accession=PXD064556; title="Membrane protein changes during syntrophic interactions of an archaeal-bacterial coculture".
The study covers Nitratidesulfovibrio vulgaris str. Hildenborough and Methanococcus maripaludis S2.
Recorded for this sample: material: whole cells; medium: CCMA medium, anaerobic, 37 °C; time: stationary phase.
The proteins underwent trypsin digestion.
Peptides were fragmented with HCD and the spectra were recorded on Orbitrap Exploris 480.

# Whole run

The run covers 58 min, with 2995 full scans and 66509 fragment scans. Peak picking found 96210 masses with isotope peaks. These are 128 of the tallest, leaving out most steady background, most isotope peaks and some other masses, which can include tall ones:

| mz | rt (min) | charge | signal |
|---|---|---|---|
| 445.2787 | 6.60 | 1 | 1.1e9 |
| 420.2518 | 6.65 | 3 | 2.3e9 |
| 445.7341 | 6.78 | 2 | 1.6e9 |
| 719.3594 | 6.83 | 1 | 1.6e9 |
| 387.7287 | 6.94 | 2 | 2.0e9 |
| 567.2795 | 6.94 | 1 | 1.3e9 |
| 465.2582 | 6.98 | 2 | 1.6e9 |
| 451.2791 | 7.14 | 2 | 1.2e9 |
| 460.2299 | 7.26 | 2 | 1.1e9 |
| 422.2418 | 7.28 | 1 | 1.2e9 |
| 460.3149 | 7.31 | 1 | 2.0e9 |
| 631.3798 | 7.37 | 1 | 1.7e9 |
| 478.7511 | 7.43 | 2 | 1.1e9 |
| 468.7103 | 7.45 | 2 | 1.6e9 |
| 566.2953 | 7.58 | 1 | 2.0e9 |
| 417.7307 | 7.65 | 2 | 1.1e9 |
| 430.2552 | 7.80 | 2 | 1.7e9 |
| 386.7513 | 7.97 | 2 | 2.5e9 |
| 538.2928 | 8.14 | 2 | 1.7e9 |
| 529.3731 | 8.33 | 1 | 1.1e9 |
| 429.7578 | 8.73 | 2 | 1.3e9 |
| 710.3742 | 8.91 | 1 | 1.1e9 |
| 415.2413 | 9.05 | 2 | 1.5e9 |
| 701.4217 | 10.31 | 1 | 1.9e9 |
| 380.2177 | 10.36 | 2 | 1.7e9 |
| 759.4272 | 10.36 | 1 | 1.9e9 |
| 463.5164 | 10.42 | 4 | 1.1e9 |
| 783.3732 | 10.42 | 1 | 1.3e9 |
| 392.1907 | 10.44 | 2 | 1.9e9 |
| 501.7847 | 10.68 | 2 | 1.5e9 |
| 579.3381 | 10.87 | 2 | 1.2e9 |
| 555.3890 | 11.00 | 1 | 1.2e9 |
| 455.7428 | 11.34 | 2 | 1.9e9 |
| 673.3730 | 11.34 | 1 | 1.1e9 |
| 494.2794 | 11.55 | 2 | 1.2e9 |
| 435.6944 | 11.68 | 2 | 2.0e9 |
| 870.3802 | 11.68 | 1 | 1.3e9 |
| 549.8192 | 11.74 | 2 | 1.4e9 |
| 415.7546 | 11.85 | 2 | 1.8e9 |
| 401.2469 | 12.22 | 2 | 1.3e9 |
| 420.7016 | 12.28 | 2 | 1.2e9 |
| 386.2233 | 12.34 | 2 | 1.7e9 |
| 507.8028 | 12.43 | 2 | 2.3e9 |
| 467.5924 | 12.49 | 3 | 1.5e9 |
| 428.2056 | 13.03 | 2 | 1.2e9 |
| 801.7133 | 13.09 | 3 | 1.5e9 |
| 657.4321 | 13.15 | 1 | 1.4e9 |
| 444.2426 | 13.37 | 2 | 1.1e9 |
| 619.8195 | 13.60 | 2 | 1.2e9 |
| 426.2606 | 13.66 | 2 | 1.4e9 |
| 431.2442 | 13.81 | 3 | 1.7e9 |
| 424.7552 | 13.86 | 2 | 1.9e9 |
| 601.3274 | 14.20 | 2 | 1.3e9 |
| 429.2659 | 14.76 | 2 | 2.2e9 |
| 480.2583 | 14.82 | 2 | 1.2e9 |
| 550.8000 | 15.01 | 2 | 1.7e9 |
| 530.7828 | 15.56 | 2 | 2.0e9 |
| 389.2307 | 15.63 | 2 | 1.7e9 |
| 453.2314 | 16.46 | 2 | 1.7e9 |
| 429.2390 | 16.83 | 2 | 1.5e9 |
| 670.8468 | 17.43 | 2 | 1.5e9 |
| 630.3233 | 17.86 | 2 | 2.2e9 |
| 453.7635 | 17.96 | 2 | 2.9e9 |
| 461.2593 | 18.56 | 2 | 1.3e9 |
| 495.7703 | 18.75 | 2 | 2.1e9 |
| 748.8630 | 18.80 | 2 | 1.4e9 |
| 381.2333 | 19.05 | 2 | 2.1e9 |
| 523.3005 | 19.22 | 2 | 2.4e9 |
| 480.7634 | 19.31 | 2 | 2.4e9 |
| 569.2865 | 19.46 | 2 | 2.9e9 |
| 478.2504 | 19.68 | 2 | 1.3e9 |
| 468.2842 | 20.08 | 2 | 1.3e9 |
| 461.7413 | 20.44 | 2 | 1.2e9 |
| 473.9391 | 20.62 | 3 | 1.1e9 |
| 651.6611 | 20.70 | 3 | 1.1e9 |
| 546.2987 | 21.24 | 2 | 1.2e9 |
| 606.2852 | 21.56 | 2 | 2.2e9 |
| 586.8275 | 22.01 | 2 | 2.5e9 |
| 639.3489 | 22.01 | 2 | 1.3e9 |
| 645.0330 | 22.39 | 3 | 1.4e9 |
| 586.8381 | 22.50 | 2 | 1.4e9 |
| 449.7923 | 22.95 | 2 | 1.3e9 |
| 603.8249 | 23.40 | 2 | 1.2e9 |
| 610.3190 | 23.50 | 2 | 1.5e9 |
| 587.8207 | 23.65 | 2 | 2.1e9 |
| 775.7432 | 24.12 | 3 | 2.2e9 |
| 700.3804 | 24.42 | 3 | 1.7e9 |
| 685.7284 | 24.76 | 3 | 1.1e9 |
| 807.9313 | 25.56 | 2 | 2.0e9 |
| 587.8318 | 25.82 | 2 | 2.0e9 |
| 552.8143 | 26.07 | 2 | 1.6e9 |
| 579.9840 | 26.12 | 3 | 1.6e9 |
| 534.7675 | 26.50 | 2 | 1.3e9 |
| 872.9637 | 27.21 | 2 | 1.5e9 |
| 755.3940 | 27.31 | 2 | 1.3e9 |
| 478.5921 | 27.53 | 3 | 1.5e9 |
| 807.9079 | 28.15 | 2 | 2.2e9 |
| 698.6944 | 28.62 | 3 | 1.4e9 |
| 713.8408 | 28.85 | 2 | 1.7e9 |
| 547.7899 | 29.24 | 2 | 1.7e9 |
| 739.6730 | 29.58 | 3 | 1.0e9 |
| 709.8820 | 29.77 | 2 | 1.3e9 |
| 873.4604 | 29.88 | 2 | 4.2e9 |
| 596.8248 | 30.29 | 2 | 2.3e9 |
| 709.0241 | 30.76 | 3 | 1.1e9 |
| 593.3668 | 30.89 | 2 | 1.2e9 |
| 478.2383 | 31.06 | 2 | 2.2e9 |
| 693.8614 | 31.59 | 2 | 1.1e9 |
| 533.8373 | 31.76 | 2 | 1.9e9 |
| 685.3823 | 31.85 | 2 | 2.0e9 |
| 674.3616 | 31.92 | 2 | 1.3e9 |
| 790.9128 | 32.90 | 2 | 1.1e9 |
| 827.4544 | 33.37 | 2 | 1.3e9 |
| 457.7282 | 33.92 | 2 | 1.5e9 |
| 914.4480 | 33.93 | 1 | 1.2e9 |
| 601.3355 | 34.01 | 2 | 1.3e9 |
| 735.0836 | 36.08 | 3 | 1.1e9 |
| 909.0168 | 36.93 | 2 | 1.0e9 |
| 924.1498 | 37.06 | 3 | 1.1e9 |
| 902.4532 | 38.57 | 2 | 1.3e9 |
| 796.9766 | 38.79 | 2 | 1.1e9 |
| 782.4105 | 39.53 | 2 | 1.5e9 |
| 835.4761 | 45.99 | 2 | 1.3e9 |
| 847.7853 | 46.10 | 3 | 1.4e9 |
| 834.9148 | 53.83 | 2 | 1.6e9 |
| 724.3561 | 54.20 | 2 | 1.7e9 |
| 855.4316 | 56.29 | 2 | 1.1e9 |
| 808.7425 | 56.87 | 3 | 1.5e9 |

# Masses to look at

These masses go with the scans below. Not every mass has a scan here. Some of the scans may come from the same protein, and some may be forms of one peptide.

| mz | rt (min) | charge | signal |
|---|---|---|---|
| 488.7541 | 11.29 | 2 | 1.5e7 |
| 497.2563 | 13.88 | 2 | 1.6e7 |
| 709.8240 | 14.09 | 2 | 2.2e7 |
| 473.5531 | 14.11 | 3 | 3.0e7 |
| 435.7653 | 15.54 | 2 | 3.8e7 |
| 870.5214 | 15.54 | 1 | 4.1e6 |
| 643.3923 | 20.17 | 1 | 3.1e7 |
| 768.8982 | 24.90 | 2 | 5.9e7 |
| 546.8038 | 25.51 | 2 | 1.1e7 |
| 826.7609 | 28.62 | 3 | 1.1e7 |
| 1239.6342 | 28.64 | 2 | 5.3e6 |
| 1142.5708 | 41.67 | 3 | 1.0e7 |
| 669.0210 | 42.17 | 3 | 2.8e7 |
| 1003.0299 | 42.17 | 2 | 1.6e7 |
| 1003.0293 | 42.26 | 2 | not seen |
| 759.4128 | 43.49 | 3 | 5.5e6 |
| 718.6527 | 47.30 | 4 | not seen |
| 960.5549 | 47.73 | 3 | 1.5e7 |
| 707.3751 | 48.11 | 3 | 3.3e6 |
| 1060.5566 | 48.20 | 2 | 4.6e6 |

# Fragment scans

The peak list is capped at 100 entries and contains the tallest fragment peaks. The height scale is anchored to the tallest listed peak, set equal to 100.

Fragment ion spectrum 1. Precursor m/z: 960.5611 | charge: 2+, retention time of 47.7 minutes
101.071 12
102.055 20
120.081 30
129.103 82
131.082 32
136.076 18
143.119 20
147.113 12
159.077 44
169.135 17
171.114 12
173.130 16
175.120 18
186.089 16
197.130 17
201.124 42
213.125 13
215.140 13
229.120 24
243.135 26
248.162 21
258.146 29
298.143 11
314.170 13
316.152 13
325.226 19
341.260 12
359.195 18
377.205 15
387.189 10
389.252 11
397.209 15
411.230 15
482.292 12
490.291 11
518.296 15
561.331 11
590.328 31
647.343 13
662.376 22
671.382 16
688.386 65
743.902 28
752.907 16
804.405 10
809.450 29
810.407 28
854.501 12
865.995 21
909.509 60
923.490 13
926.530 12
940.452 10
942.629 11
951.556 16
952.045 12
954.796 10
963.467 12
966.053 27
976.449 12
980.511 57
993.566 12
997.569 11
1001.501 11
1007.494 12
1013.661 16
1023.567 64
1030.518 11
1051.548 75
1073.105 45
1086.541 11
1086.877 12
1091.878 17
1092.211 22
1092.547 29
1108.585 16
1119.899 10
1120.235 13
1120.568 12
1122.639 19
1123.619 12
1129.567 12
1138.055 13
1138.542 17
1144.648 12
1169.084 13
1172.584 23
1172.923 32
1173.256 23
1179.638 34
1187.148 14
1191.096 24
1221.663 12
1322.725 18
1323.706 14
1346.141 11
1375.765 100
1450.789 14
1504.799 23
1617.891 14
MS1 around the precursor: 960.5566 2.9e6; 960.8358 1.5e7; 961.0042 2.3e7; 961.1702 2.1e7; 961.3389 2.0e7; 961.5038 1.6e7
Ranked matches: {"KLVQQTIDAFITAIETK isolated at M+1": "high"}
Protein: HD domain/sensory box protein (DVU_1020, Q72DA9, Nitratidesulfovibrio vulgaris)
Peak assignments: 147.113 -> y1 +K; 248.162 -> y2 +T; 377.205 -> y3 +E; 490.291 -> y4 +I; 561.331 -> y5 +A; 662.376 -> y6 +T; 993.566 -> y9 +AFI; 1108.585 -> y10 +D; 1221.663 -> y11 +I; 1322.725 -> y12 +T; 1450.789 -> y13 +Q; 341.260 -> b3 +KLV; 926.530 -> b8; 997.569 -> b9 +A; 1144.648 -> b10 +F; 129.103 -> y1-H2O; 359.195 -> y3-H2O; 909.509 -> b8-NH3; 671.382 -> b12-NH3 2+; 101.071 -> imm Q; 102.055 -> imm E; 120.081 -> imm F

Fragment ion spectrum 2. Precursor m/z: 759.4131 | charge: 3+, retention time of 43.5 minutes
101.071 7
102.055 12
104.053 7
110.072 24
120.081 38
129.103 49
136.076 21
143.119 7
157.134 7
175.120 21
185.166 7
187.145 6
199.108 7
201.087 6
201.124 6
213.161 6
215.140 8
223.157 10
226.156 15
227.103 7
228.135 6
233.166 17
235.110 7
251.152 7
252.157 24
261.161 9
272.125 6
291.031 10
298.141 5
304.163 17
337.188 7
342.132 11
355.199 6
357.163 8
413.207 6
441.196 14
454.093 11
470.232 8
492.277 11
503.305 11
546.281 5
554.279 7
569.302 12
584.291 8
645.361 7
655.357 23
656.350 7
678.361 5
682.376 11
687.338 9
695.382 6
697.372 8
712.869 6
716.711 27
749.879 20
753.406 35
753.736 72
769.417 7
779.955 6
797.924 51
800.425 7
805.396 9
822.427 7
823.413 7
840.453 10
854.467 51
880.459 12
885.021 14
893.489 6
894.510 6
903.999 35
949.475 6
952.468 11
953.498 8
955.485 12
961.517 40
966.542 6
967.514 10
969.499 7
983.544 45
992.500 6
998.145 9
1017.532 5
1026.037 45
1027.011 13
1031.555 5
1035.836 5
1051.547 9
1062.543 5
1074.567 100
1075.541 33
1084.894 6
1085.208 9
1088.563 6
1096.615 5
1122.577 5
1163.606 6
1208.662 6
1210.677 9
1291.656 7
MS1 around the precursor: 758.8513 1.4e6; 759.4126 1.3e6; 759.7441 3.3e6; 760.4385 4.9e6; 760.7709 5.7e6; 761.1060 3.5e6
Ranked matches: {"KPEDVIGLDVAAVFGFDTARR": "high"}
Protein: HD domain/sensory box protein (DVU_1020, Q72DA9, Nitratidesulfovibrio vulgaris)
Peak assignments: 175.120 -> y1 +R; 503.305 -> y4 +TAR; 252.157 -> y4 2+; 822.427 -> y7 +GFD; 969.499 -> y8 +F; 655.357 -> y12 2+; 712.869 -> y13 2+ +D; 769.417 -> y14 2+ +L; 797.924 -> y15 2+ +G; 854.467 -> y16 2+ +I; 903.999 -> y17 2+ +V; 961.517 -> y18 2+ +D; 1026.037 -> y19 2+ +E; 1074.567 -> y20 2+ +P; 716.711 -> y20 3+; 226.156 -> b2 +KP; 355.199 -> b3 +E; 470.232 -> b4 +D; 569.302 -> b5 +V; 682.376 -> b6 +I; 967.514 -> b9 +GLD; 1208.662 -> b12 +VAA; 1051.547 -> b20 2+; 805.396 -> y7-NH3; 952.468 -> y8-NH3; 1122.577 -> y10-NH3; 1017.532 -> y19-NH3 2+; 337.188 -> b3-H2O; 227.103 -> b4-NH3 2+; 645.361 -> b13-H2O 2+; 753.406 -> p-H2O 3+; 753.736 -> p-NH3 3+; 185.166 -> internal VI-CO; 213.161 -> internal VI; 342.132 -> internal PED; 102.055 -> imm E; 120.081 -> imm F

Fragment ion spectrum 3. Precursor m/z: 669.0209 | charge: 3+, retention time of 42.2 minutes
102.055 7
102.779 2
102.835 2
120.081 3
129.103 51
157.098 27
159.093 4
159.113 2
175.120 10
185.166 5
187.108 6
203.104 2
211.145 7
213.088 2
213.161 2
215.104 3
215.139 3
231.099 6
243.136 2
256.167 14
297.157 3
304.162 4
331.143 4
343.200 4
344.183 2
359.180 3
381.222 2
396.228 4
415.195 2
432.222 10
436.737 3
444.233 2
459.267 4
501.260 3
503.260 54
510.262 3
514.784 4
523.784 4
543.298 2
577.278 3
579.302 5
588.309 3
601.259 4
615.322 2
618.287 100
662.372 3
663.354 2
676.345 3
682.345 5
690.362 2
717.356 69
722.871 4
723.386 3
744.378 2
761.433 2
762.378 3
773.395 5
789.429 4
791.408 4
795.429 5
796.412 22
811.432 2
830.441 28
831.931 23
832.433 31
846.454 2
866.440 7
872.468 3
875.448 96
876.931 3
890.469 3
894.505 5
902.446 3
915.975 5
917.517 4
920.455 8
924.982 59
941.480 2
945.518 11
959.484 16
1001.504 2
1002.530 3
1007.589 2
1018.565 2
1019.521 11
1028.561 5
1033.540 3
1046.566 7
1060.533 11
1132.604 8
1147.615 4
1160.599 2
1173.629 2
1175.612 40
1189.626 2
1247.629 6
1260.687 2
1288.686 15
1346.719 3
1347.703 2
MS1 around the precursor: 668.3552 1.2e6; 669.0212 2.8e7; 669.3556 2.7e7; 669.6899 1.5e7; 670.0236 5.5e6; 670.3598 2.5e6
Ranked matches: {"GVVSAFRDITELVDAQER": "high"}
Protein: HD domain/sensory box protein (DVU_1020, Q72DA9, Nitratidesulfovibrio vulgaris)
Peak assignments: 175.120 -> y1 +R; 304.162 -> y2 +E; 432.222 -> y3 +Q; 503.260 -> y4 +A; 618.287 -> y5 +D; 717.356 -> y6 +V; 359.180 -> y6 2+; 830.441 -> y7 +L; 959.484 -> y8 +E; 1060.533 -> y9 +T; 722.871 -> y12 2+ +RDI; 796.412 -> y13 2+ +F; 831.931 -> y14 2+ +A; 875.448 -> y15 2+ +S; 924.982 -> y16 2+ +V; 157.098 -> b2 +GV; 256.167 -> b3 +V; 343.200 -> b4 +S; 832.433 -> b8; 945.518 -> b9 +I; 1046.566 -> b10 +T; 523.784 -> b10 2+; 1175.612 -> b11 +E; 588.309 -> b11 2+; 1288.686 -> b12 +L; 915.975 -> b17 2+; 415.195 -> y3-NH3; 601.259 -> y5-NH3; 941.480 -> y8-H2O; 866.440 -> y15-H2O 2+; 396.228 -> b5-H2O; 543.298 -> b6-H2O; 1028.561 -> b10-H2O; 514.784 -> b10-H2O 2+; 579.302 -> b11-H2O 2+; 129.103 -> a2; 1147.615 -> a11; 159.113 -> internal VS-CO; 185.166 -> internal LV-CO; 187.108 -> internal VS; 203.104 -> internal TE-CO; 213.088 -> internal TE-H2O; 213.161 -> internal LV; 215.104 -> internal VD; 215.139 -> internal IT; 231.099 -> internal TE; 243.136 -> internal EL; 344.183 -> internal ITE; 102.055 -> imm E; 120.081 -> imm F

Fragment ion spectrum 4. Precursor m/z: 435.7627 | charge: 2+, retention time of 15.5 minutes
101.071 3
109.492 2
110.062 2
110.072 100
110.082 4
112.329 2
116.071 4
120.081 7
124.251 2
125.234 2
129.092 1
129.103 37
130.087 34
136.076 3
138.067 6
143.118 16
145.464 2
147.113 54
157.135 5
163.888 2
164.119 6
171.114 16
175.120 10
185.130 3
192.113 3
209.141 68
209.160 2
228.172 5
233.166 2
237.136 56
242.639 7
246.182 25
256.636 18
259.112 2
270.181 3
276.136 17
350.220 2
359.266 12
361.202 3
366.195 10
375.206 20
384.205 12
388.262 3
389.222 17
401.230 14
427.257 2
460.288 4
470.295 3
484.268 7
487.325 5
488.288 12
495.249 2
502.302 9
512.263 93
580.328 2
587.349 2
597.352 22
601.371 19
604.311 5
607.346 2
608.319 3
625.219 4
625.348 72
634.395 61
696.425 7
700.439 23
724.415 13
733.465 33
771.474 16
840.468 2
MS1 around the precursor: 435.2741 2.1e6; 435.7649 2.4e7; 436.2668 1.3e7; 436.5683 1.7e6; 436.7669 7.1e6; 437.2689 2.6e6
Ranked matches: {"HVFQIVK": "fairly high"}
Protein: HD domain/sensory box protein (DVU_1020, Q72DA9, Nitratidesulfovibrio vulgaris)
Peak assignments: 147.113 -> y1 +K; 246.182 -> y2 +V; 359.266 -> y3 +I; 487.325 -> y4 +Q; 634.395 -> y5 +F; 733.465 -> y6 +V; 237.136 -> b2 +HV; 384.205 -> b3 +F; 512.263 -> b4 +Q; 256.636 -> b4 2+; 625.348 -> b5 +I; 724.415 -> b6 +V; 129.103 -> y1-H2O; 130.087 -> y1-NH3; 228.172 -> y2-H2O; 470.295 -> y4-NH3; 366.195 -> b3-H2O; 608.319 -> b5-NH3; 209.141 -> a2; 484.268 -> a4; 597.352 -> a5; 696.425 -> a6; 276.136 -> internal FQ; 375.206 -> internal VFQ; 389.222 -> internal FQI; 488.288 -> internal VFQI; 101.071 -> imm Q; 110.072 -> imm H; 120.081 -> imm F

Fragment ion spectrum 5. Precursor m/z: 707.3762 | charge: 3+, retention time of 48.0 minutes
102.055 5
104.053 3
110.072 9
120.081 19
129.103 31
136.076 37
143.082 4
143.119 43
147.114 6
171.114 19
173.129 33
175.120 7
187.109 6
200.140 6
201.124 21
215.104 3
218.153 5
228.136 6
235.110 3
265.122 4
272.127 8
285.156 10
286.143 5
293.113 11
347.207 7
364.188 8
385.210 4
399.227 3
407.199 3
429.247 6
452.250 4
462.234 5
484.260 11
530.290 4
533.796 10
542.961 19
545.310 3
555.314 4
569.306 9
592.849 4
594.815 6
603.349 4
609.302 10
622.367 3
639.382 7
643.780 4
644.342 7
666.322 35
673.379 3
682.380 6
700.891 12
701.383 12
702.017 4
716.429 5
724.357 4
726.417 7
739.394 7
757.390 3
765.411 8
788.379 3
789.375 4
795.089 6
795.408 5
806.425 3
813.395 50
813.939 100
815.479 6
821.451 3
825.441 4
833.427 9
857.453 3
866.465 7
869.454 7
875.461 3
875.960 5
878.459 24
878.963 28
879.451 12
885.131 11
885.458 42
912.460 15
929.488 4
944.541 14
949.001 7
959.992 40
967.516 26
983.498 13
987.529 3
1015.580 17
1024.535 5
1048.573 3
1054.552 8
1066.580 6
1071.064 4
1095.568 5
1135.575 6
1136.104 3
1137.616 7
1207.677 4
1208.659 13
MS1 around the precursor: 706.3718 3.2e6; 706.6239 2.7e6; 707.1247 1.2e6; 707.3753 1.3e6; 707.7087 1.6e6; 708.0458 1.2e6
Relative to scan 2, the neutral mass is about 156.11 Da lighter. Shared peaks include scan 2's b6, b9, b12 and y1. Shifted by that mass: that scan's y7 to 666.322 (y6 here), y8 to 813.395 (y7 here).
Ranked matches: {"KPEDVIGLDVAAVFGFDTAR": "high"}
Protein: HD domain/sensory box protein (DVU_1020, Q72DA9, Nitratidesulfovibrio vulgaris)
Peak assignments: 175.120 -> y1 +R; 347.207 -> y3 +TA; 462.234 -> y4 +D; 609.302 -> y5 +F; 666.322 -> y6 +G; 813.395 -> y7 +F; 407.199 -> y7 2+; 912.460 -> y8 +V; 983.498 -> y9 +A; 682.380 -> b6; 739.394 -> b7 +G; 967.516 -> b9 +LD; 484.260 -> b9 2+; 1066.580 -> b10 +V; 533.796 -> b10 2+; 1137.616 -> b11 +A; 569.306 -> b11 2+; 1208.659 -> b12 +A; 1048.573 -> b10-H2O; 878.459 -> b17-H2O 2+; 701.383 -> p-H2O 3+; 286.143 -> internal GLD; 385.210 -> internal DVIG; 399.227 -> internal IGLD; 102.055 -> imm E; 120.081 -> imm F; 878.963 -> b17-H2O 2+ iso1
Likely co-fragmented peptide: GLNIAEVLDLTVR [z=2] - 171.114 -> b2; 285.156 -> b3; 603.349 -> y5; 716.429 -> y6; 944.541 -> y8; 1015.580 -> y9

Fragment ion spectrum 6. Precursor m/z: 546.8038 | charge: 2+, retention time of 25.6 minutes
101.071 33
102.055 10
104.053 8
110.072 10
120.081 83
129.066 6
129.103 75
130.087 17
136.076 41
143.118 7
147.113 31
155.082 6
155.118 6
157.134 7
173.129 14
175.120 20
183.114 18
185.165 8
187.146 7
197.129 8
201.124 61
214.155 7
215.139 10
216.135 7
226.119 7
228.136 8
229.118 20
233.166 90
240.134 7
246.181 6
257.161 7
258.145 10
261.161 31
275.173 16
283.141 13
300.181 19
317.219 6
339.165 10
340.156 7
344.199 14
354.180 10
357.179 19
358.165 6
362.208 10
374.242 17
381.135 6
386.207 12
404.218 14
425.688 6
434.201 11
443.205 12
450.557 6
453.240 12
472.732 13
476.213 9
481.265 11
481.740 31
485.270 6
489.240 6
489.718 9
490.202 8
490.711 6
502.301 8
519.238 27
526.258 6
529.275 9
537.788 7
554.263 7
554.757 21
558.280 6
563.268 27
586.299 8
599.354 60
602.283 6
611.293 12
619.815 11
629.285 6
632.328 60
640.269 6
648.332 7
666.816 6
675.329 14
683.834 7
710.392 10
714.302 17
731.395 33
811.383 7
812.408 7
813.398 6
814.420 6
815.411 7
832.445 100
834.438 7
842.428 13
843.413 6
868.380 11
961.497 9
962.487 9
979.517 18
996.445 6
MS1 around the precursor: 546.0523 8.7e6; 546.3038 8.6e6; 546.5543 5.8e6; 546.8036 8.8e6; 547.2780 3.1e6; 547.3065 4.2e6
Ranked matches: {"LFTVIDEQK": "high"}
Protein: HD domain/sensory box protein (DVU_1020, Q72DA9, Nitratidesulfovibrio vulgaris)
Peak assignments: 147.113 -> y1 +K; 275.173 -> y2 +Q; 404.218 -> y3 +E; 519.238 -> y4 +D; 632.328 -> y5 +I; 731.395 -> y6 +V; 832.445 -> y7 +T; 979.517 -> y8 +F; 261.161 -> b2 +LF; 362.208 -> b3 +T; 129.103 -> y1-H2O; 130.087 -> y1-NH3; 257.161 -> y2-H2O; 258.145 -> y2-NH3; 386.207 -> y3-H2O; 815.411 -> y7-NH3; 961.497 -> y8-H2O; 962.487 -> y8-NH3; 344.199 -> b3-H2O; 233.166 -> a2; 358.165 -> internal IDE; 101.071 -> imm Q; 102.055 -> imm E; 120.081 -> imm F

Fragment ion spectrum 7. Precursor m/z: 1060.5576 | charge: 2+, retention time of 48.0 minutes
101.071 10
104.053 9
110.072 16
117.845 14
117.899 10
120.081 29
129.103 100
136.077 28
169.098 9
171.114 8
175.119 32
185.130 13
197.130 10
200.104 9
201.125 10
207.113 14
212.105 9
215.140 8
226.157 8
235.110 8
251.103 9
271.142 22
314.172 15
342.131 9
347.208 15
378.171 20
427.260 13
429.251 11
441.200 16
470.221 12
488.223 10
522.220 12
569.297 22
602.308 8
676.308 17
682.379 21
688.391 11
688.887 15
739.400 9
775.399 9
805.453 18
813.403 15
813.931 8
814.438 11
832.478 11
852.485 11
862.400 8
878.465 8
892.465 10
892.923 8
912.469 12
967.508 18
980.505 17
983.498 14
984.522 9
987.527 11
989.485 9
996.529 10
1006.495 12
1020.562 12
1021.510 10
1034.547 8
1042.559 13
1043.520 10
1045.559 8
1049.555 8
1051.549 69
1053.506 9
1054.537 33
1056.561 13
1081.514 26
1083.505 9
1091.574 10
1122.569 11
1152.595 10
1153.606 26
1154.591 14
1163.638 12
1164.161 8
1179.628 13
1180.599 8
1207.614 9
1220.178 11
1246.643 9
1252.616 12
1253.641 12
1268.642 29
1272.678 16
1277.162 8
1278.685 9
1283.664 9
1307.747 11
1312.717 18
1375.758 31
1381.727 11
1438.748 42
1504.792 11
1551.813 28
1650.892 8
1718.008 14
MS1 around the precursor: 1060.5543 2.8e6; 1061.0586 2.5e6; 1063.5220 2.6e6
The same neutral mass as scan 5, in a different charge state and at about the same time. Shared peaks include that scan's b6, b7, b9, y1, y3, y7, y8 and y9.
Ranked matches: {"KPEDVIGLDVAAVFGFDTAR": "high"}
Protein: HD domain/sensory box protein (DVU_1020, Q72DA9, Nitratidesulfovibrio vulgaris)
Peak assignments: 175.119 -> y1 +R; 347.208 -> y3 +TA; 813.403 -> y7; 912.469 -> y8 +V; 983.498 -> y9 +A; 1054.537 -> y10 +A; 1153.606 -> y11 +V; 1268.642 -> y12 +D; 1381.727 -> y13 +L; 1438.748 -> y14 +G; 1551.813 -> y15 +I; 1650.892 -> y16 +V; 996.529 -> y19 2+ +PED; 226.157 -> b2 +KP; 470.221 -> b4 +ED; 569.297 -> b5 +V; 682.379 -> b6 +I; 739.400 -> b7 +G; 852.485 -> b8 +L; 967.508 -> b9 +D; 1307.747 -> b13; 987.527 -> y19-H2O 2+; 1049.555 -> b10-NH3; 878.465 -> b17-H2O 2+; 1051.549 -> p-H2O 2+; 342.131 -> internal PED; 441.200 -> internal PEDV; 120.081 -> imm F

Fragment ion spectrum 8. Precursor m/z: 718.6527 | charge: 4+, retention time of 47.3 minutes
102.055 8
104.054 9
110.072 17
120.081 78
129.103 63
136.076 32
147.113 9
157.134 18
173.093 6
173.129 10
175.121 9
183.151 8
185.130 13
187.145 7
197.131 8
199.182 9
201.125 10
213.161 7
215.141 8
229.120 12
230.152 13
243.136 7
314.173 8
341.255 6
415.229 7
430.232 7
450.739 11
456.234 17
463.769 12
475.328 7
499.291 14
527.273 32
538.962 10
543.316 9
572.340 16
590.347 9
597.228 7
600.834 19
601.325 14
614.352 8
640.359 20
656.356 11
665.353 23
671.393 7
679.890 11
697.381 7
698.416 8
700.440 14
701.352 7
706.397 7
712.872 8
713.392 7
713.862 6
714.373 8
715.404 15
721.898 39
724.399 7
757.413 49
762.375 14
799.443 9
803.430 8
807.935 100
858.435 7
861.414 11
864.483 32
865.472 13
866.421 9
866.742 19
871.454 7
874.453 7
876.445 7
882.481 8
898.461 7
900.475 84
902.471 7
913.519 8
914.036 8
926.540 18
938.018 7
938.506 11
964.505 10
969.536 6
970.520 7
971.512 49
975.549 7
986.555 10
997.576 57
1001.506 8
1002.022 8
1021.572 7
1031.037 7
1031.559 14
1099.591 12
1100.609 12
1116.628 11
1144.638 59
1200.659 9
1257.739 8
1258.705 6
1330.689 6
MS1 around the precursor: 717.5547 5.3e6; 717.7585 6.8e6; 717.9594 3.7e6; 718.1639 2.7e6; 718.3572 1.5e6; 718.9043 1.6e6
Ranked matches: {"KLVQQTIDAFITAIETKAPYLAGHSR": "high"}
Protein: HD domain/sensory box protein (DVU_1020, Q72DA9, Nitratidesulfovibrio vulgaris)
Peak assignments: 175.121 -> y1 +R; 456.234 -> y4 +GHS; 527.273 -> y5 +A; 640.359 -> y6 +L; 803.430 -> y7 +Y; 900.475 -> y8 +P; 450.739 -> y8 2+; 971.512 -> y9 +A; 1099.591 -> y10 +K; 1200.659 -> y11 +T; 600.834 -> y11 2+; 665.353 -> y12 2+ +E; 721.898 -> y13 2+ +I; 757.413 -> y14 2+ +A; 807.935 -> y15 2+ +T; 538.962 -> y15 3+; 864.483 -> y16 2+ +I; 938.018 -> y17 2+ +F; 1031.037 -> y19 2+ +DA; 341.255 -> b3 +KLV; 698.416 -> b6 +QQT; 926.540 -> b8 +ID; 463.769 -> b8 2+; 997.576 -> b9 +A; 499.291 -> b9 2+; 1144.638 -> b10 +F; 1257.739 -> b11 +I; 679.890 -> b12 2+ +T; 715.404 -> b13 2+ +A; 986.555 -> b18 2+; 1116.628 -> b20 2+ +PY; 882.481 -> y8-H2O; 656.356 -> y12-H2O 2+; 713.392 -> y13-NH3 2+; 706.397 -> b13-H2O 2+; 157.134 -> internal AI-CO; 173.093 -> internal TA; 185.130 -> internal AI; 187.145 -> internal TI-CO; 197.131 -> internal TI-H2O; 201.125 -> internal ID-CO; 213.161 -> internal LV; 215.141 -> internal TI; 229.120 -> internal ID; 230.152 -> internal TK; 243.136 -> internal IE; 314.173 -> internal AIE; 430.232 -> internal ETKA; 102.055 -> imm E; 110.072 -> imm H; 120.081 -> imm F; 136.076 -> imm Y

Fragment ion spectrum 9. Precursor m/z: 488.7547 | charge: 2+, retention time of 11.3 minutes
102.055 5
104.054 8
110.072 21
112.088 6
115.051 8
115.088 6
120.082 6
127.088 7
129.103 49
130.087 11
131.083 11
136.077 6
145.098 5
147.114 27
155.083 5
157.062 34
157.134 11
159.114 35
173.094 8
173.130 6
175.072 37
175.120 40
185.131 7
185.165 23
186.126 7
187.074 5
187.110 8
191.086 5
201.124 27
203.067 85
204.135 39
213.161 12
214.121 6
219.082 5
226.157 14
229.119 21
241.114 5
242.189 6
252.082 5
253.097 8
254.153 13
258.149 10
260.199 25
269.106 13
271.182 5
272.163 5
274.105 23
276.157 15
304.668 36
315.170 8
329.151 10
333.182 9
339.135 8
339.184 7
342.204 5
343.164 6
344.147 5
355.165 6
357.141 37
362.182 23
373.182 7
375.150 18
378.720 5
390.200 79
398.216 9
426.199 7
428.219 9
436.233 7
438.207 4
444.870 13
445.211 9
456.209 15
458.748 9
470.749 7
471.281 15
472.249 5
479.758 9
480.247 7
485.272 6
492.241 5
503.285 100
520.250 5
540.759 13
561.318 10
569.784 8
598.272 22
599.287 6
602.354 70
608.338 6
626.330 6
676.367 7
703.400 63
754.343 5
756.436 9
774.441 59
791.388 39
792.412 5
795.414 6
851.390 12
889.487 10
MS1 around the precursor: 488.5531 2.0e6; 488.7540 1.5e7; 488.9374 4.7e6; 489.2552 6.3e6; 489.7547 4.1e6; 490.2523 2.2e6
Ranked matches: {"SDATVIGEGK": "high"}
Protein: HD domain/sensory box protein (DVU_1020, Q72DA9, Nitratidesulfovibrio vulgaris)
Peak assignments: 147.114 -> y1 +K; 204.135 -> y2 +G; 333.182 -> y3 +E; 390.200 -> y4 +G; 503.285 -> y5 +I; 602.354 -> y6 +V; 703.400 -> y7 +T; 774.441 -> y8 +A; 203.067 -> b2 +SD; 274.105 -> b3 +A; 375.150 -> b4 +T; 129.103 -> y1-H2O; 130.087 -> y1-NH3; 186.126 -> y2-H2O; 187.110 -> y2-NH3; 315.170 -> y3-H2O; 485.272 -> y5-H2O; 756.436 -> y8-H2O; 378.720 -> y8-H2O 2+; 436.233 -> y9-H2O 2+; 357.141 -> b4-H2O; 456.209 -> b5-H2O; 175.072 -> a2; 145.098 -> internal AT-CO; 155.083 -> internal AT-H2O; 173.094 -> internal AT; 173.130 -> internal TV-CO; 185.165 -> internal VI-CO; 187.074 -> internal DA; 201.124 -> internal TV; 213.161 -> internal VI; 254.153 -> internal ATV-H2O; 272.163 -> internal ATV; 102.055 -> imm E

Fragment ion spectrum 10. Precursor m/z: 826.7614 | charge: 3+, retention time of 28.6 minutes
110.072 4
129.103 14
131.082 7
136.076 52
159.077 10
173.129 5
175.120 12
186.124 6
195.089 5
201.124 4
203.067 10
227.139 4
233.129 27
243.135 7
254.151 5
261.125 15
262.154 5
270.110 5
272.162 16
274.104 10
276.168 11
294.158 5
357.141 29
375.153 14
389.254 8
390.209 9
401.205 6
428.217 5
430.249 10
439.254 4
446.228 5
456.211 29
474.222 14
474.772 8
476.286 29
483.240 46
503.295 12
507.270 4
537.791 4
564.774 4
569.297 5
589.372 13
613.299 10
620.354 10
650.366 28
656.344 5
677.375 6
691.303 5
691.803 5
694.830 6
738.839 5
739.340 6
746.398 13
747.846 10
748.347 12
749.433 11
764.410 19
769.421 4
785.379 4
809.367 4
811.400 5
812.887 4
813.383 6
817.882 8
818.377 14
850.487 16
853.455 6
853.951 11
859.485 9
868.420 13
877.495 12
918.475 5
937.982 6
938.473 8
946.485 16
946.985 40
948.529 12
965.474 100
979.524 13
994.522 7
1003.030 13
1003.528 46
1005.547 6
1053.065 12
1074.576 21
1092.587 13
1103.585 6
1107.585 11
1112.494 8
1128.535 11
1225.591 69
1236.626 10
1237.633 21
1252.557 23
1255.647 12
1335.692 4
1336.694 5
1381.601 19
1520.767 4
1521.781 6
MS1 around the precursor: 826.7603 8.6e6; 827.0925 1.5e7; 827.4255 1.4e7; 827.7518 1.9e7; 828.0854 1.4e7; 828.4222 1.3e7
Relative to scan 9, the neutral mass is about 1501.77 Da heavier. Recurring here: scan 9's b2, b3 and b4.
Ranked matches: {"SDATVIGEGKGQVEQETVFLQSR": "high"}
Protein: HD domain/sensory box protein (DVU_1020, Q72DA9, Nitratidesulfovibrio vulgaris)
Peak assignments: 175.120 -> y1 +R; 262.154 -> y2 +S; 390.209 -> y3 +Q; 503.295 -> y4 +L; 650.366 -> y5 +F; 749.433 -> y6 +V; 850.487 -> y7 +T; 979.524 -> y8 +E; 1107.585 -> y9 +Q; 1236.626 -> y10 +E; 1335.692 -> y11 +V; 1520.767 -> y13 +GQ; 853.455 -> y15 2+ +GK; 946.485 -> y17 2+ +GE; 1003.030 -> y18 2+ +I; 203.067 -> b2 +SD; 274.104 -> b3 +A; 375.153 -> b4 +T; 474.222 -> b5 +V; 994.522 -> y18-NH3 2+; 357.141 -> b4-H2O; 456.211 -> b5-H2O; 569.297 -> b6-H2O; 446.228 -> a5; 254.151 -> internal ATV-H2O; 272.162 -> internal ATV; 853.951 -> y15 2+ iso1; 1336.694 -> y11 iso1; 1521.781 -> y13 iso1
Likely co-fragmented peptide: GHVVNLGSIAGSYPYPGGNTYGATK [z=3] - 195.089 -> b2; 294.158 -> b3; 507.270 -> b5; 620.354 -> b6; 677.375 -> b7; 764.410 -> b8; 811.400 -> y8; 868.420 -> y9; 877.495 -> b9; 948.529 -> b10; 965.474 -> y10; 1005.547 -> b11; 1092.587 -> b12; 1128.535 -> y11; 1225.591 -> y12; 1255.647 -> b13

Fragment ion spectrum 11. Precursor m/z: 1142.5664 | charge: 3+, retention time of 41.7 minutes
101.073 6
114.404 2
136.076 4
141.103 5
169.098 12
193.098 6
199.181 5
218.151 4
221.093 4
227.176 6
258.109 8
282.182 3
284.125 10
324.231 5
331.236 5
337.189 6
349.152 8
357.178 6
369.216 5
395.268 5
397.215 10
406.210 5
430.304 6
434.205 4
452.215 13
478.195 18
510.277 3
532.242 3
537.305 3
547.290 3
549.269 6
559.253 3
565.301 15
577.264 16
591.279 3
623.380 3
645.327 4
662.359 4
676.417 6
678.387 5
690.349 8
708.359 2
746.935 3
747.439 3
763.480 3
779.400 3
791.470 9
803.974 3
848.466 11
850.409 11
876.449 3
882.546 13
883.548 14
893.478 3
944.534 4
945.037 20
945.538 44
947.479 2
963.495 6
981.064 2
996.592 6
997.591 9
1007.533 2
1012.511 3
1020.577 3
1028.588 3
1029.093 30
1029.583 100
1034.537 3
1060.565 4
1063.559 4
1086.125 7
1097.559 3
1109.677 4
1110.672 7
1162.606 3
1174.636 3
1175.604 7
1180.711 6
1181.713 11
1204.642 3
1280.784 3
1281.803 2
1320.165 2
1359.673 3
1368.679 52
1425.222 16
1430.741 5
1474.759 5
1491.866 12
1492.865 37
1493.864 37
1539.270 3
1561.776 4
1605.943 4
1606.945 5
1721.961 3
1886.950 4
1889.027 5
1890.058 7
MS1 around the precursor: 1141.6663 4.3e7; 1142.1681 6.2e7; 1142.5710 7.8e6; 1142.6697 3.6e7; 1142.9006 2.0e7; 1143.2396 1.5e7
Ranked matches: {"GYQEVLPSTQEGLHPIDMPEGLADGDLAFGIR": "high"}
Protein: HD domain/sensory box protein (DVU_1020, Q72DA9, Nitratidesulfovibrio vulgaris)
Peak assignments: 676.417 -> y6; 848.466 -> y8 +GD; 963.495 -> y9 +D; 1034.537 -> y10 +A; 1204.642 -> y12 +GL; 1430.741 -> y14 +PE; 1561.776 -> y15 +M; 1886.950 -> y18 +PID; 1012.511 -> y19 2+ +H; 1097.559 -> y21 2+ +GL; 1320.165 -> y25 2+; 1368.679 -> y26 2+ +P; 1425.222 -> y27 2+ +L; 1474.759 -> y28 2+ +V; 1539.270 -> y29 2+ +E; 221.093 -> b2 +GY; 349.152 -> b3 +Q; 478.195 -> b4 +E; 577.264 -> b5 +V; 690.349 -> b6 +L; 565.301 -> y11-H2O 2+; 1359.673 -> y26-H2O 2+; 559.253 -> b5-H2O; 193.098 -> a2; 549.269 -> a5; 662.359 -> a6; 284.125 -> internal PEG; 357.178 -> internal QEV; 101.073 -> imm Q; 136.076 -> imm Y

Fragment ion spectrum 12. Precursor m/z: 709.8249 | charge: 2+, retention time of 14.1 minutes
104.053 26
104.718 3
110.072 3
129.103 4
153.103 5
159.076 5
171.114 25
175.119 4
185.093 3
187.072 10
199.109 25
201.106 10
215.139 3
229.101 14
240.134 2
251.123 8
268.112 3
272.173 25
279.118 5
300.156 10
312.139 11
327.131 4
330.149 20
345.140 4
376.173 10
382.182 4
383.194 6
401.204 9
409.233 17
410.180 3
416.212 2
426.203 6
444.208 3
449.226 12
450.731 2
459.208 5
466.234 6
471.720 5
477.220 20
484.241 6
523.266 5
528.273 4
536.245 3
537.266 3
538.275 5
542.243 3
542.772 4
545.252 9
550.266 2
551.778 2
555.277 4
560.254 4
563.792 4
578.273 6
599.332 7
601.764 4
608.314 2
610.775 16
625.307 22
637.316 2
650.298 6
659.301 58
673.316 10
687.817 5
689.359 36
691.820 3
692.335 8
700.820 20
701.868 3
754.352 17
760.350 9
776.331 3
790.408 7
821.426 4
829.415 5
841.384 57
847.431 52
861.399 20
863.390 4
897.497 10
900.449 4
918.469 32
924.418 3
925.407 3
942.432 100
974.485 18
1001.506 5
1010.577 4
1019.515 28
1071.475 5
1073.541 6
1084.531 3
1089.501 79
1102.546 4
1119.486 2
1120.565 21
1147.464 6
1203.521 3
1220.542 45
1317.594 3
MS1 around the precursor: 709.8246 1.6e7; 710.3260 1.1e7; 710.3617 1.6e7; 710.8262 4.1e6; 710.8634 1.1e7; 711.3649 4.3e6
Ranked matches: {"TPMFTSESEHPR": "high"}
Protein: HD domain/sensory box protein (DVU_1020, Q72DA9, Nitratidesulfovibrio vulgaris)
Peak assignments: 175.119 -> y1 +R; 272.173 -> y2 +P; 409.233 -> y3 +H; 538.275 -> y4 +E; 625.307 -> y5 +S; 754.352 -> y6 +E; 841.384 -> y7 +S; 942.432 -> y8 +T; 471.720 -> y8 2+; 1089.501 -> y9 +F; 545.252 -> y9 2+; 1220.542 -> y10 +M; 610.775 -> y10 2+; 1317.594 -> y11 +P; 659.301 -> y11 2+; 199.109 -> b2 +TP; 330.149 -> b3 +M; 477.220 -> b4 +F; 924.418 -> y8-H2O; 925.407 -> y8-NH3; 536.245 -> y9-H2O 2+; 1203.521 -> y10-NH3; 601.764 -> y10-H2O 2+; 650.298 -> y11-H2O 2+; 312.139 -> b3-H2O; 459.208 -> b4-H2O; 560.254 -> b5-H2O; 776.331 -> b7-H2O; 171.114 -> a2; 449.226 -> a4; 700.820 -> p-H2O 2+; 201.106 -> internal PM-CO; 229.101 -> internal PM; 251.123 -> internal MF-CO; 279.118 -> internal MF; 376.173 -> internal PMF; 104.053 -> imm M; 110.072 -> imm H
Likely co-fragmented peptide: DALTTAGTPTTAGSR [z=2] - 187.072 -> b2; 300.156 -> b3; 401.204 -> b4; 689.359 -> y7; 790.408 -> y8; 847.431 -> y9; 918.469 -> y10; 1019.515 -> y11; 1120.565 -> y12

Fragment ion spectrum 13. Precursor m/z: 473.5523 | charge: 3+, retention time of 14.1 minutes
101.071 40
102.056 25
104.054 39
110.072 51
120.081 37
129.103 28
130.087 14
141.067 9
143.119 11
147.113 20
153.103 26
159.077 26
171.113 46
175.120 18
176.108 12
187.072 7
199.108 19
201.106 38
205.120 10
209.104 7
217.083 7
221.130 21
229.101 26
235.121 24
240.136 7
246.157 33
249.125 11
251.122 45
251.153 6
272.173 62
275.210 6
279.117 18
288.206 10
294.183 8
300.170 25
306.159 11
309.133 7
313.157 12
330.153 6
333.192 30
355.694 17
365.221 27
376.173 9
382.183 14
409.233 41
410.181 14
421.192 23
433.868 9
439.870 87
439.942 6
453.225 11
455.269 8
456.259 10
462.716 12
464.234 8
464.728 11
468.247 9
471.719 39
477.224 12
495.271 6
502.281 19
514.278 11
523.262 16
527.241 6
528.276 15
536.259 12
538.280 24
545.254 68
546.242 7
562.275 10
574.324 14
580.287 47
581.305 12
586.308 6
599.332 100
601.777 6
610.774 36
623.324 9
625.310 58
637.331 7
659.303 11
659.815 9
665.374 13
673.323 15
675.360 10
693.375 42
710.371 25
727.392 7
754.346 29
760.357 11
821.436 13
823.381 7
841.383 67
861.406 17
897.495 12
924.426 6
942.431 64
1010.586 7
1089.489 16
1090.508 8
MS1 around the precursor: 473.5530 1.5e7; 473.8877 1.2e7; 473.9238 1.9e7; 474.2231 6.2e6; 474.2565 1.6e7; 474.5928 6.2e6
The same neutral mass as scan 12, at another charge and at about the same time. The peaks in common include that scan's y6, y7, y8, y8 2+, y9, y9 2+, y10 2+ and y11 2+.
Ranked matches: {"TPMFTSESEHPR": "high"}
Protein: HD domain/sensory box protein (DVU_1020, Q72DA9, Nitratidesulfovibrio vulgaris)
Peak assignments: 175.120 -> y1 +R; 272.173 -> y2 +P; 409.233 -> y3 +H; 205.120 -> y3 2+; 538.280 -> y4 +E; 625.310 -> y5 +S; 313.157 -> y5 2+; 754.346 -> y6 +E; 841.383 -> y7 +S; 421.192 -> y7 2+; 942.431 -> y8 +T; 471.719 -> y8 2+; 1089.489 -> y9 +F; 545.254 -> y9 2+; 610.774 -> y10 2+ +M; 659.303 -> y11 2+ +P; 439.870 -> y11 3+; 199.108 -> b2 +TP; 330.153 -> b3 +M; 477.224 -> b4 +F; 823.381 -> y7-H2O; 924.426 -> y8-H2O; 462.716 -> y8-H2O 2+; 601.777 -> y10-H2O 2+; 171.113 -> a2; 376.173 -> internal PMF; 102.056 -> imm E; 104.054 -> imm M; 110.072 -> imm H; 120.081 -> imm F
Likely co-fragmented peptide: TGNHLGIQPHAFK [z=3] - 147.113 -> y1; 159.077 -> b2; 294.183 -> y2; 365.221 -> y3; 410.181 -> b4; 502.281 -> y4; 523.262 -> b5; 580.287 -> b6; 599.332 -> y5; 693.375 -> b7; 727.392 -> y6; 897.495 -> y8; 1010.586 -> y9

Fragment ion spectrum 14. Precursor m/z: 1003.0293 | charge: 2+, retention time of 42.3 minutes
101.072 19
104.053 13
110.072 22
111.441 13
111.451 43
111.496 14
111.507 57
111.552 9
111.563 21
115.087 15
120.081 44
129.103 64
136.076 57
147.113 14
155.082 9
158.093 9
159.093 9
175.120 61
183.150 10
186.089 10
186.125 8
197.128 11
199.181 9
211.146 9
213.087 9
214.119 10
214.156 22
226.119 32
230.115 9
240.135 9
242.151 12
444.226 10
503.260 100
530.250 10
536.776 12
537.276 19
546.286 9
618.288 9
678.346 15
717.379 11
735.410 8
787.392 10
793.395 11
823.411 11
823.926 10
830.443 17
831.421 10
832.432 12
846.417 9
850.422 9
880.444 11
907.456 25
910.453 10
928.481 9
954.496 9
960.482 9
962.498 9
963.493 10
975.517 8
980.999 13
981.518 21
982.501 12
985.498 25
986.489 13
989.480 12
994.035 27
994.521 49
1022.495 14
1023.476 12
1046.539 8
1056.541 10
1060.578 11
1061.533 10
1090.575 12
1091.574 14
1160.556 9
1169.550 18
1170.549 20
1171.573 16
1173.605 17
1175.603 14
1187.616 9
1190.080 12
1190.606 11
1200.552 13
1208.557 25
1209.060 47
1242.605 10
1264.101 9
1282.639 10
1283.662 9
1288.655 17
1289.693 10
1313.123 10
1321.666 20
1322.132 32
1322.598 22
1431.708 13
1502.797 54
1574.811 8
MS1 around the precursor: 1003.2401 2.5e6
Same neutral mass as scan 3, at another charge and at about the same time. Shared peaks include that scan's b8, b11, y1, y4, y5 and y7.
Ranked matches: {"GVVSAFRDITELVDAQER": "fairly high"}
Protein: HD domain/sensory box protein (DVU_1020, Q72DA9, Nitratidesulfovibrio vulgaris)
Peak assignments: 175.120 -> y1 +R; 503.260 -> y4 +AQE; 618.288 -> y5 +D; 830.443 -> y7 +LV; 1288.655 -> y11; 832.432 -> b8; 1175.603 -> b11 +ITE; 1502.797 -> b14 +LVD; 158.093 -> y1-NH3; 823.411 -> y14-NH3 2+; 907.456 -> b17-NH3 2+; 129.103 -> a2; 994.521 -> p-NH3 2+; 101.072 -> imm Q; 120.081 -> imm F

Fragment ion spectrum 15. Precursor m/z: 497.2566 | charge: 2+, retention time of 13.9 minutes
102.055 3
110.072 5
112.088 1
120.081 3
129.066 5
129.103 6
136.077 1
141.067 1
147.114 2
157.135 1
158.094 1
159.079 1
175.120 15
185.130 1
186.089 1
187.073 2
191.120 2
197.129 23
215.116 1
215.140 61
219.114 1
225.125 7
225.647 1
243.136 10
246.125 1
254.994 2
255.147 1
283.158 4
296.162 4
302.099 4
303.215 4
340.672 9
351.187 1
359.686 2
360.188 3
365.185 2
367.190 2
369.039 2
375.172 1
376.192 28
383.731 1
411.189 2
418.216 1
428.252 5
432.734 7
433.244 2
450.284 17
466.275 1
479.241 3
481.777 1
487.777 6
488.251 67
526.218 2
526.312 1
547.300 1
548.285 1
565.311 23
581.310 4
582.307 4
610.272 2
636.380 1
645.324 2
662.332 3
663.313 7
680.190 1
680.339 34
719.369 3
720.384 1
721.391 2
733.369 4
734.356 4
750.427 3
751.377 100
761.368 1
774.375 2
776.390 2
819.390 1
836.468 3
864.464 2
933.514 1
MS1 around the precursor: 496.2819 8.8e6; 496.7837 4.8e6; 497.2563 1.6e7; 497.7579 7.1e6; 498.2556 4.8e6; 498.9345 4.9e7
Ranked matches: {"EIADDFKR": "high"}
Protein: HD domain/sensory box protein (DVU_1020, Q72DA9, Nitratidesulfovibrio vulgaris)
Peak assignments: 175.120 -> y1 +R; 303.215 -> y2 +K; 450.284 -> y3 +F; 565.311 -> y4 +D; 283.158 -> y4 2+; 680.339 -> y5 +D; 340.672 -> y5 2+; 751.377 -> y6 +A; 376.192 -> y6 2+; 864.464 -> y7 +I; 432.734 -> y7 2+; 243.136 -> b2 +EI; 819.390 -> b7; 158.094 -> y1-NH3; 547.300 -> y4-H2O; 548.285 -> y4-NH3; 662.332 -> y5-H2O; 663.313 -> y5-NH3; 733.369 -> y6-H2O; 734.356 -> y6-NH3; 367.190 -> y6-H2O 2+; 225.125 -> b2-H2O; 296.162 -> b3-H2O; 411.189 -> b4-H2O; 526.218 -> b5-H2O; 102.055 -> a1; 215.140 -> a2; 488.251 -> p-H2O 2+; 157.135 -> internal IA-CO; 159.079 -> internal AD-CO; 185.130 -> internal IA; 187.073 -> internal AD; 302.099 -> internal ADD; 112.088 -> imm R-NH3; 120.081 -> imm F

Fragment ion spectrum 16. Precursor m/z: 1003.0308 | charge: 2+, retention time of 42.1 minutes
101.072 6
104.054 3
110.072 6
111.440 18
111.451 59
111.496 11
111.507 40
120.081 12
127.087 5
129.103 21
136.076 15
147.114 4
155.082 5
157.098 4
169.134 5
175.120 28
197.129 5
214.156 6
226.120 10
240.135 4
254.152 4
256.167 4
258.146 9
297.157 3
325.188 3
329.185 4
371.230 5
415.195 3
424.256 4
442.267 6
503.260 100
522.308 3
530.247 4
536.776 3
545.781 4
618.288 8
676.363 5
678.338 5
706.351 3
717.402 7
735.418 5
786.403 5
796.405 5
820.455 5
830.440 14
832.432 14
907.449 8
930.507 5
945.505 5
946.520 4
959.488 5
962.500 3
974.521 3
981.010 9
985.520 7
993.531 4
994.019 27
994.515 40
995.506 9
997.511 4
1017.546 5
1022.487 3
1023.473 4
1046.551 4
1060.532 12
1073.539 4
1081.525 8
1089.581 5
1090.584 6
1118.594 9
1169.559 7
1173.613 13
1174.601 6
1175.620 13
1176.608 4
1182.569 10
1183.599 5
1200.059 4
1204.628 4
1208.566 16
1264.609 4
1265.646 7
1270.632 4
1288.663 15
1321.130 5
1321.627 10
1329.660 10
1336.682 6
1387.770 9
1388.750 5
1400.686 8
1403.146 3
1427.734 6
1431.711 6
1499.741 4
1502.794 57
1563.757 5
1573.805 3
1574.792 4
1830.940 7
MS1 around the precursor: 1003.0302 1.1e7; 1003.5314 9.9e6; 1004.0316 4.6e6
Same precursor as scan 14 and at about the same time. The peaks in common include that scan's b8, b11, b14, y1, y4, y5, y7 and y11.
Ranked matches: {"GVVSAFRDITELVDAQER": "high"}
Protein: HD domain/sensory box protein (DVU_1020, Q72DA9, Nitratidesulfovibrio vulgaris)
Peak assignments: 175.120 -> y1 +R; 503.260 -> y4 +AQE; 618.288 -> y5 +D; 830.440 -> y7 +LV; 959.488 -> y8 +E; 1060.532 -> y9 +T; 1173.613 -> y10 +I; 1288.663 -> y11 +D; 796.405 -> y13 2+ +FR; 974.521 -> y17 2+; 157.098 -> b2 +GV; 256.167 -> b3 +V; 717.402 -> b7; 832.432 -> b8 +D; 945.505 -> b9 +I; 1046.551 -> b10 +T; 1175.620 -> b11 +E; 1387.770 -> b13 +LV; 1502.794 -> b14 +D; 1573.805 -> b15 +A; 1830.940 -> b17 +QE; 415.195 -> y3-NH3; 1270.632 -> y11-H2O; 1427.734 -> y12-NH3; 1574.792 -> y13-NH3; 325.188 -> b4-H2O; 907.449 -> b17-NH3 2+; 129.103 -> a2; 994.019 -> p-H2O 2+; 994.515 -> p-NH3 2+; 240.135 -> internal VSA-H2O; 258.146 -> internal VSA; 101.072 -> imm Q; 120.081 -> imm F

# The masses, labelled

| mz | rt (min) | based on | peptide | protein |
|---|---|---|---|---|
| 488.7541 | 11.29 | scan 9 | SDATVIGEGK | HD domain/sensory box protein (Q72DA9) |
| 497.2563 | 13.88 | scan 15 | EIADDFKR | HD domain/sensory box protein (Q72DA9) |
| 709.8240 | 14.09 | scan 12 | TPMFTSESEHPR | HD domain/sensory box protein (Q72DA9) |
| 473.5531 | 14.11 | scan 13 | TPMFTSESEHPR | HD domain/sensory box protein (Q72DA9) |
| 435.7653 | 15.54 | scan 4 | HVFQIVK | HD domain/sensory box protein (Q72DA9) |
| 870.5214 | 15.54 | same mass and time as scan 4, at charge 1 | HVFQIVK | HD domain/sensory box protein (Q72DA9) |
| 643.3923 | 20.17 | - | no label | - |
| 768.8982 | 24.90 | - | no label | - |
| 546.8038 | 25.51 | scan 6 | LFTVIDEQK | HD domain/sensory box protein (Q72DA9) |
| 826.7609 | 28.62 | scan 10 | SDATVIGEGKGQVEQETVFLQSR | HD domain/sensory box protein (Q72DA9) |
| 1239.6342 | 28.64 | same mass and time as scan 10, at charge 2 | SDATVIGEGKGQVEQETVFLQSR | HD domain/sensory box protein (Q72DA9) |
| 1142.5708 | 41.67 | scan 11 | GYQEVLPSTQEGLHPIDMPEGLADGDLAFGIR | HD domain/sensory box protein (Q72DA9) |
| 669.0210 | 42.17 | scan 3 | GVVSAFRDITELVDAQER | HD domain/sensory box protein (Q72DA9) |
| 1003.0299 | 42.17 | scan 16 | GVVSAFRDITELVDAQER | HD domain/sensory box protein (Q72DA9) |
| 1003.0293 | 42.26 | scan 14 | GVVSAFRDITELVDAQER | HD domain/sensory box protein (Q72DA9) |
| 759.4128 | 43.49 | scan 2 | KPEDVIGLDVAAVFGFDTARR | HD domain/sensory box protein (Q72DA9) |
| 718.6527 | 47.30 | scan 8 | KLVQQTIDAFITAIETKAPYLAGHSR | HD domain/sensory box protein (Q72DA9) |
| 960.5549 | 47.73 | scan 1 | KLVQQTIDAFITAIETK isolated at M+1 | HD domain/sensory box protein (Q72DA9) |
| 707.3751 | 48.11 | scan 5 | KPEDVIGLDVAAVFGFDTAR | HD domain/sensory box protein (Q72DA9) |
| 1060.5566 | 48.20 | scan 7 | KPEDVIGLDVAAVFGFDTAR | HD domain/sensory box protein (Q72DA9) |

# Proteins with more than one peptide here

- Scans 1, 2, 3, 4, 5, 6, 7, 8, 9, 10, 11, 12, 13, 14, 15 and 16: 12 peptides of HD domain/sensory box protein (DVU_1020, Q72DA9, Nitratidesulfovibrio vulgaris). These scans cover residues 261-292, 364-380, 417-437, 441-463, 465-501 and 504-529 of its 701 residues.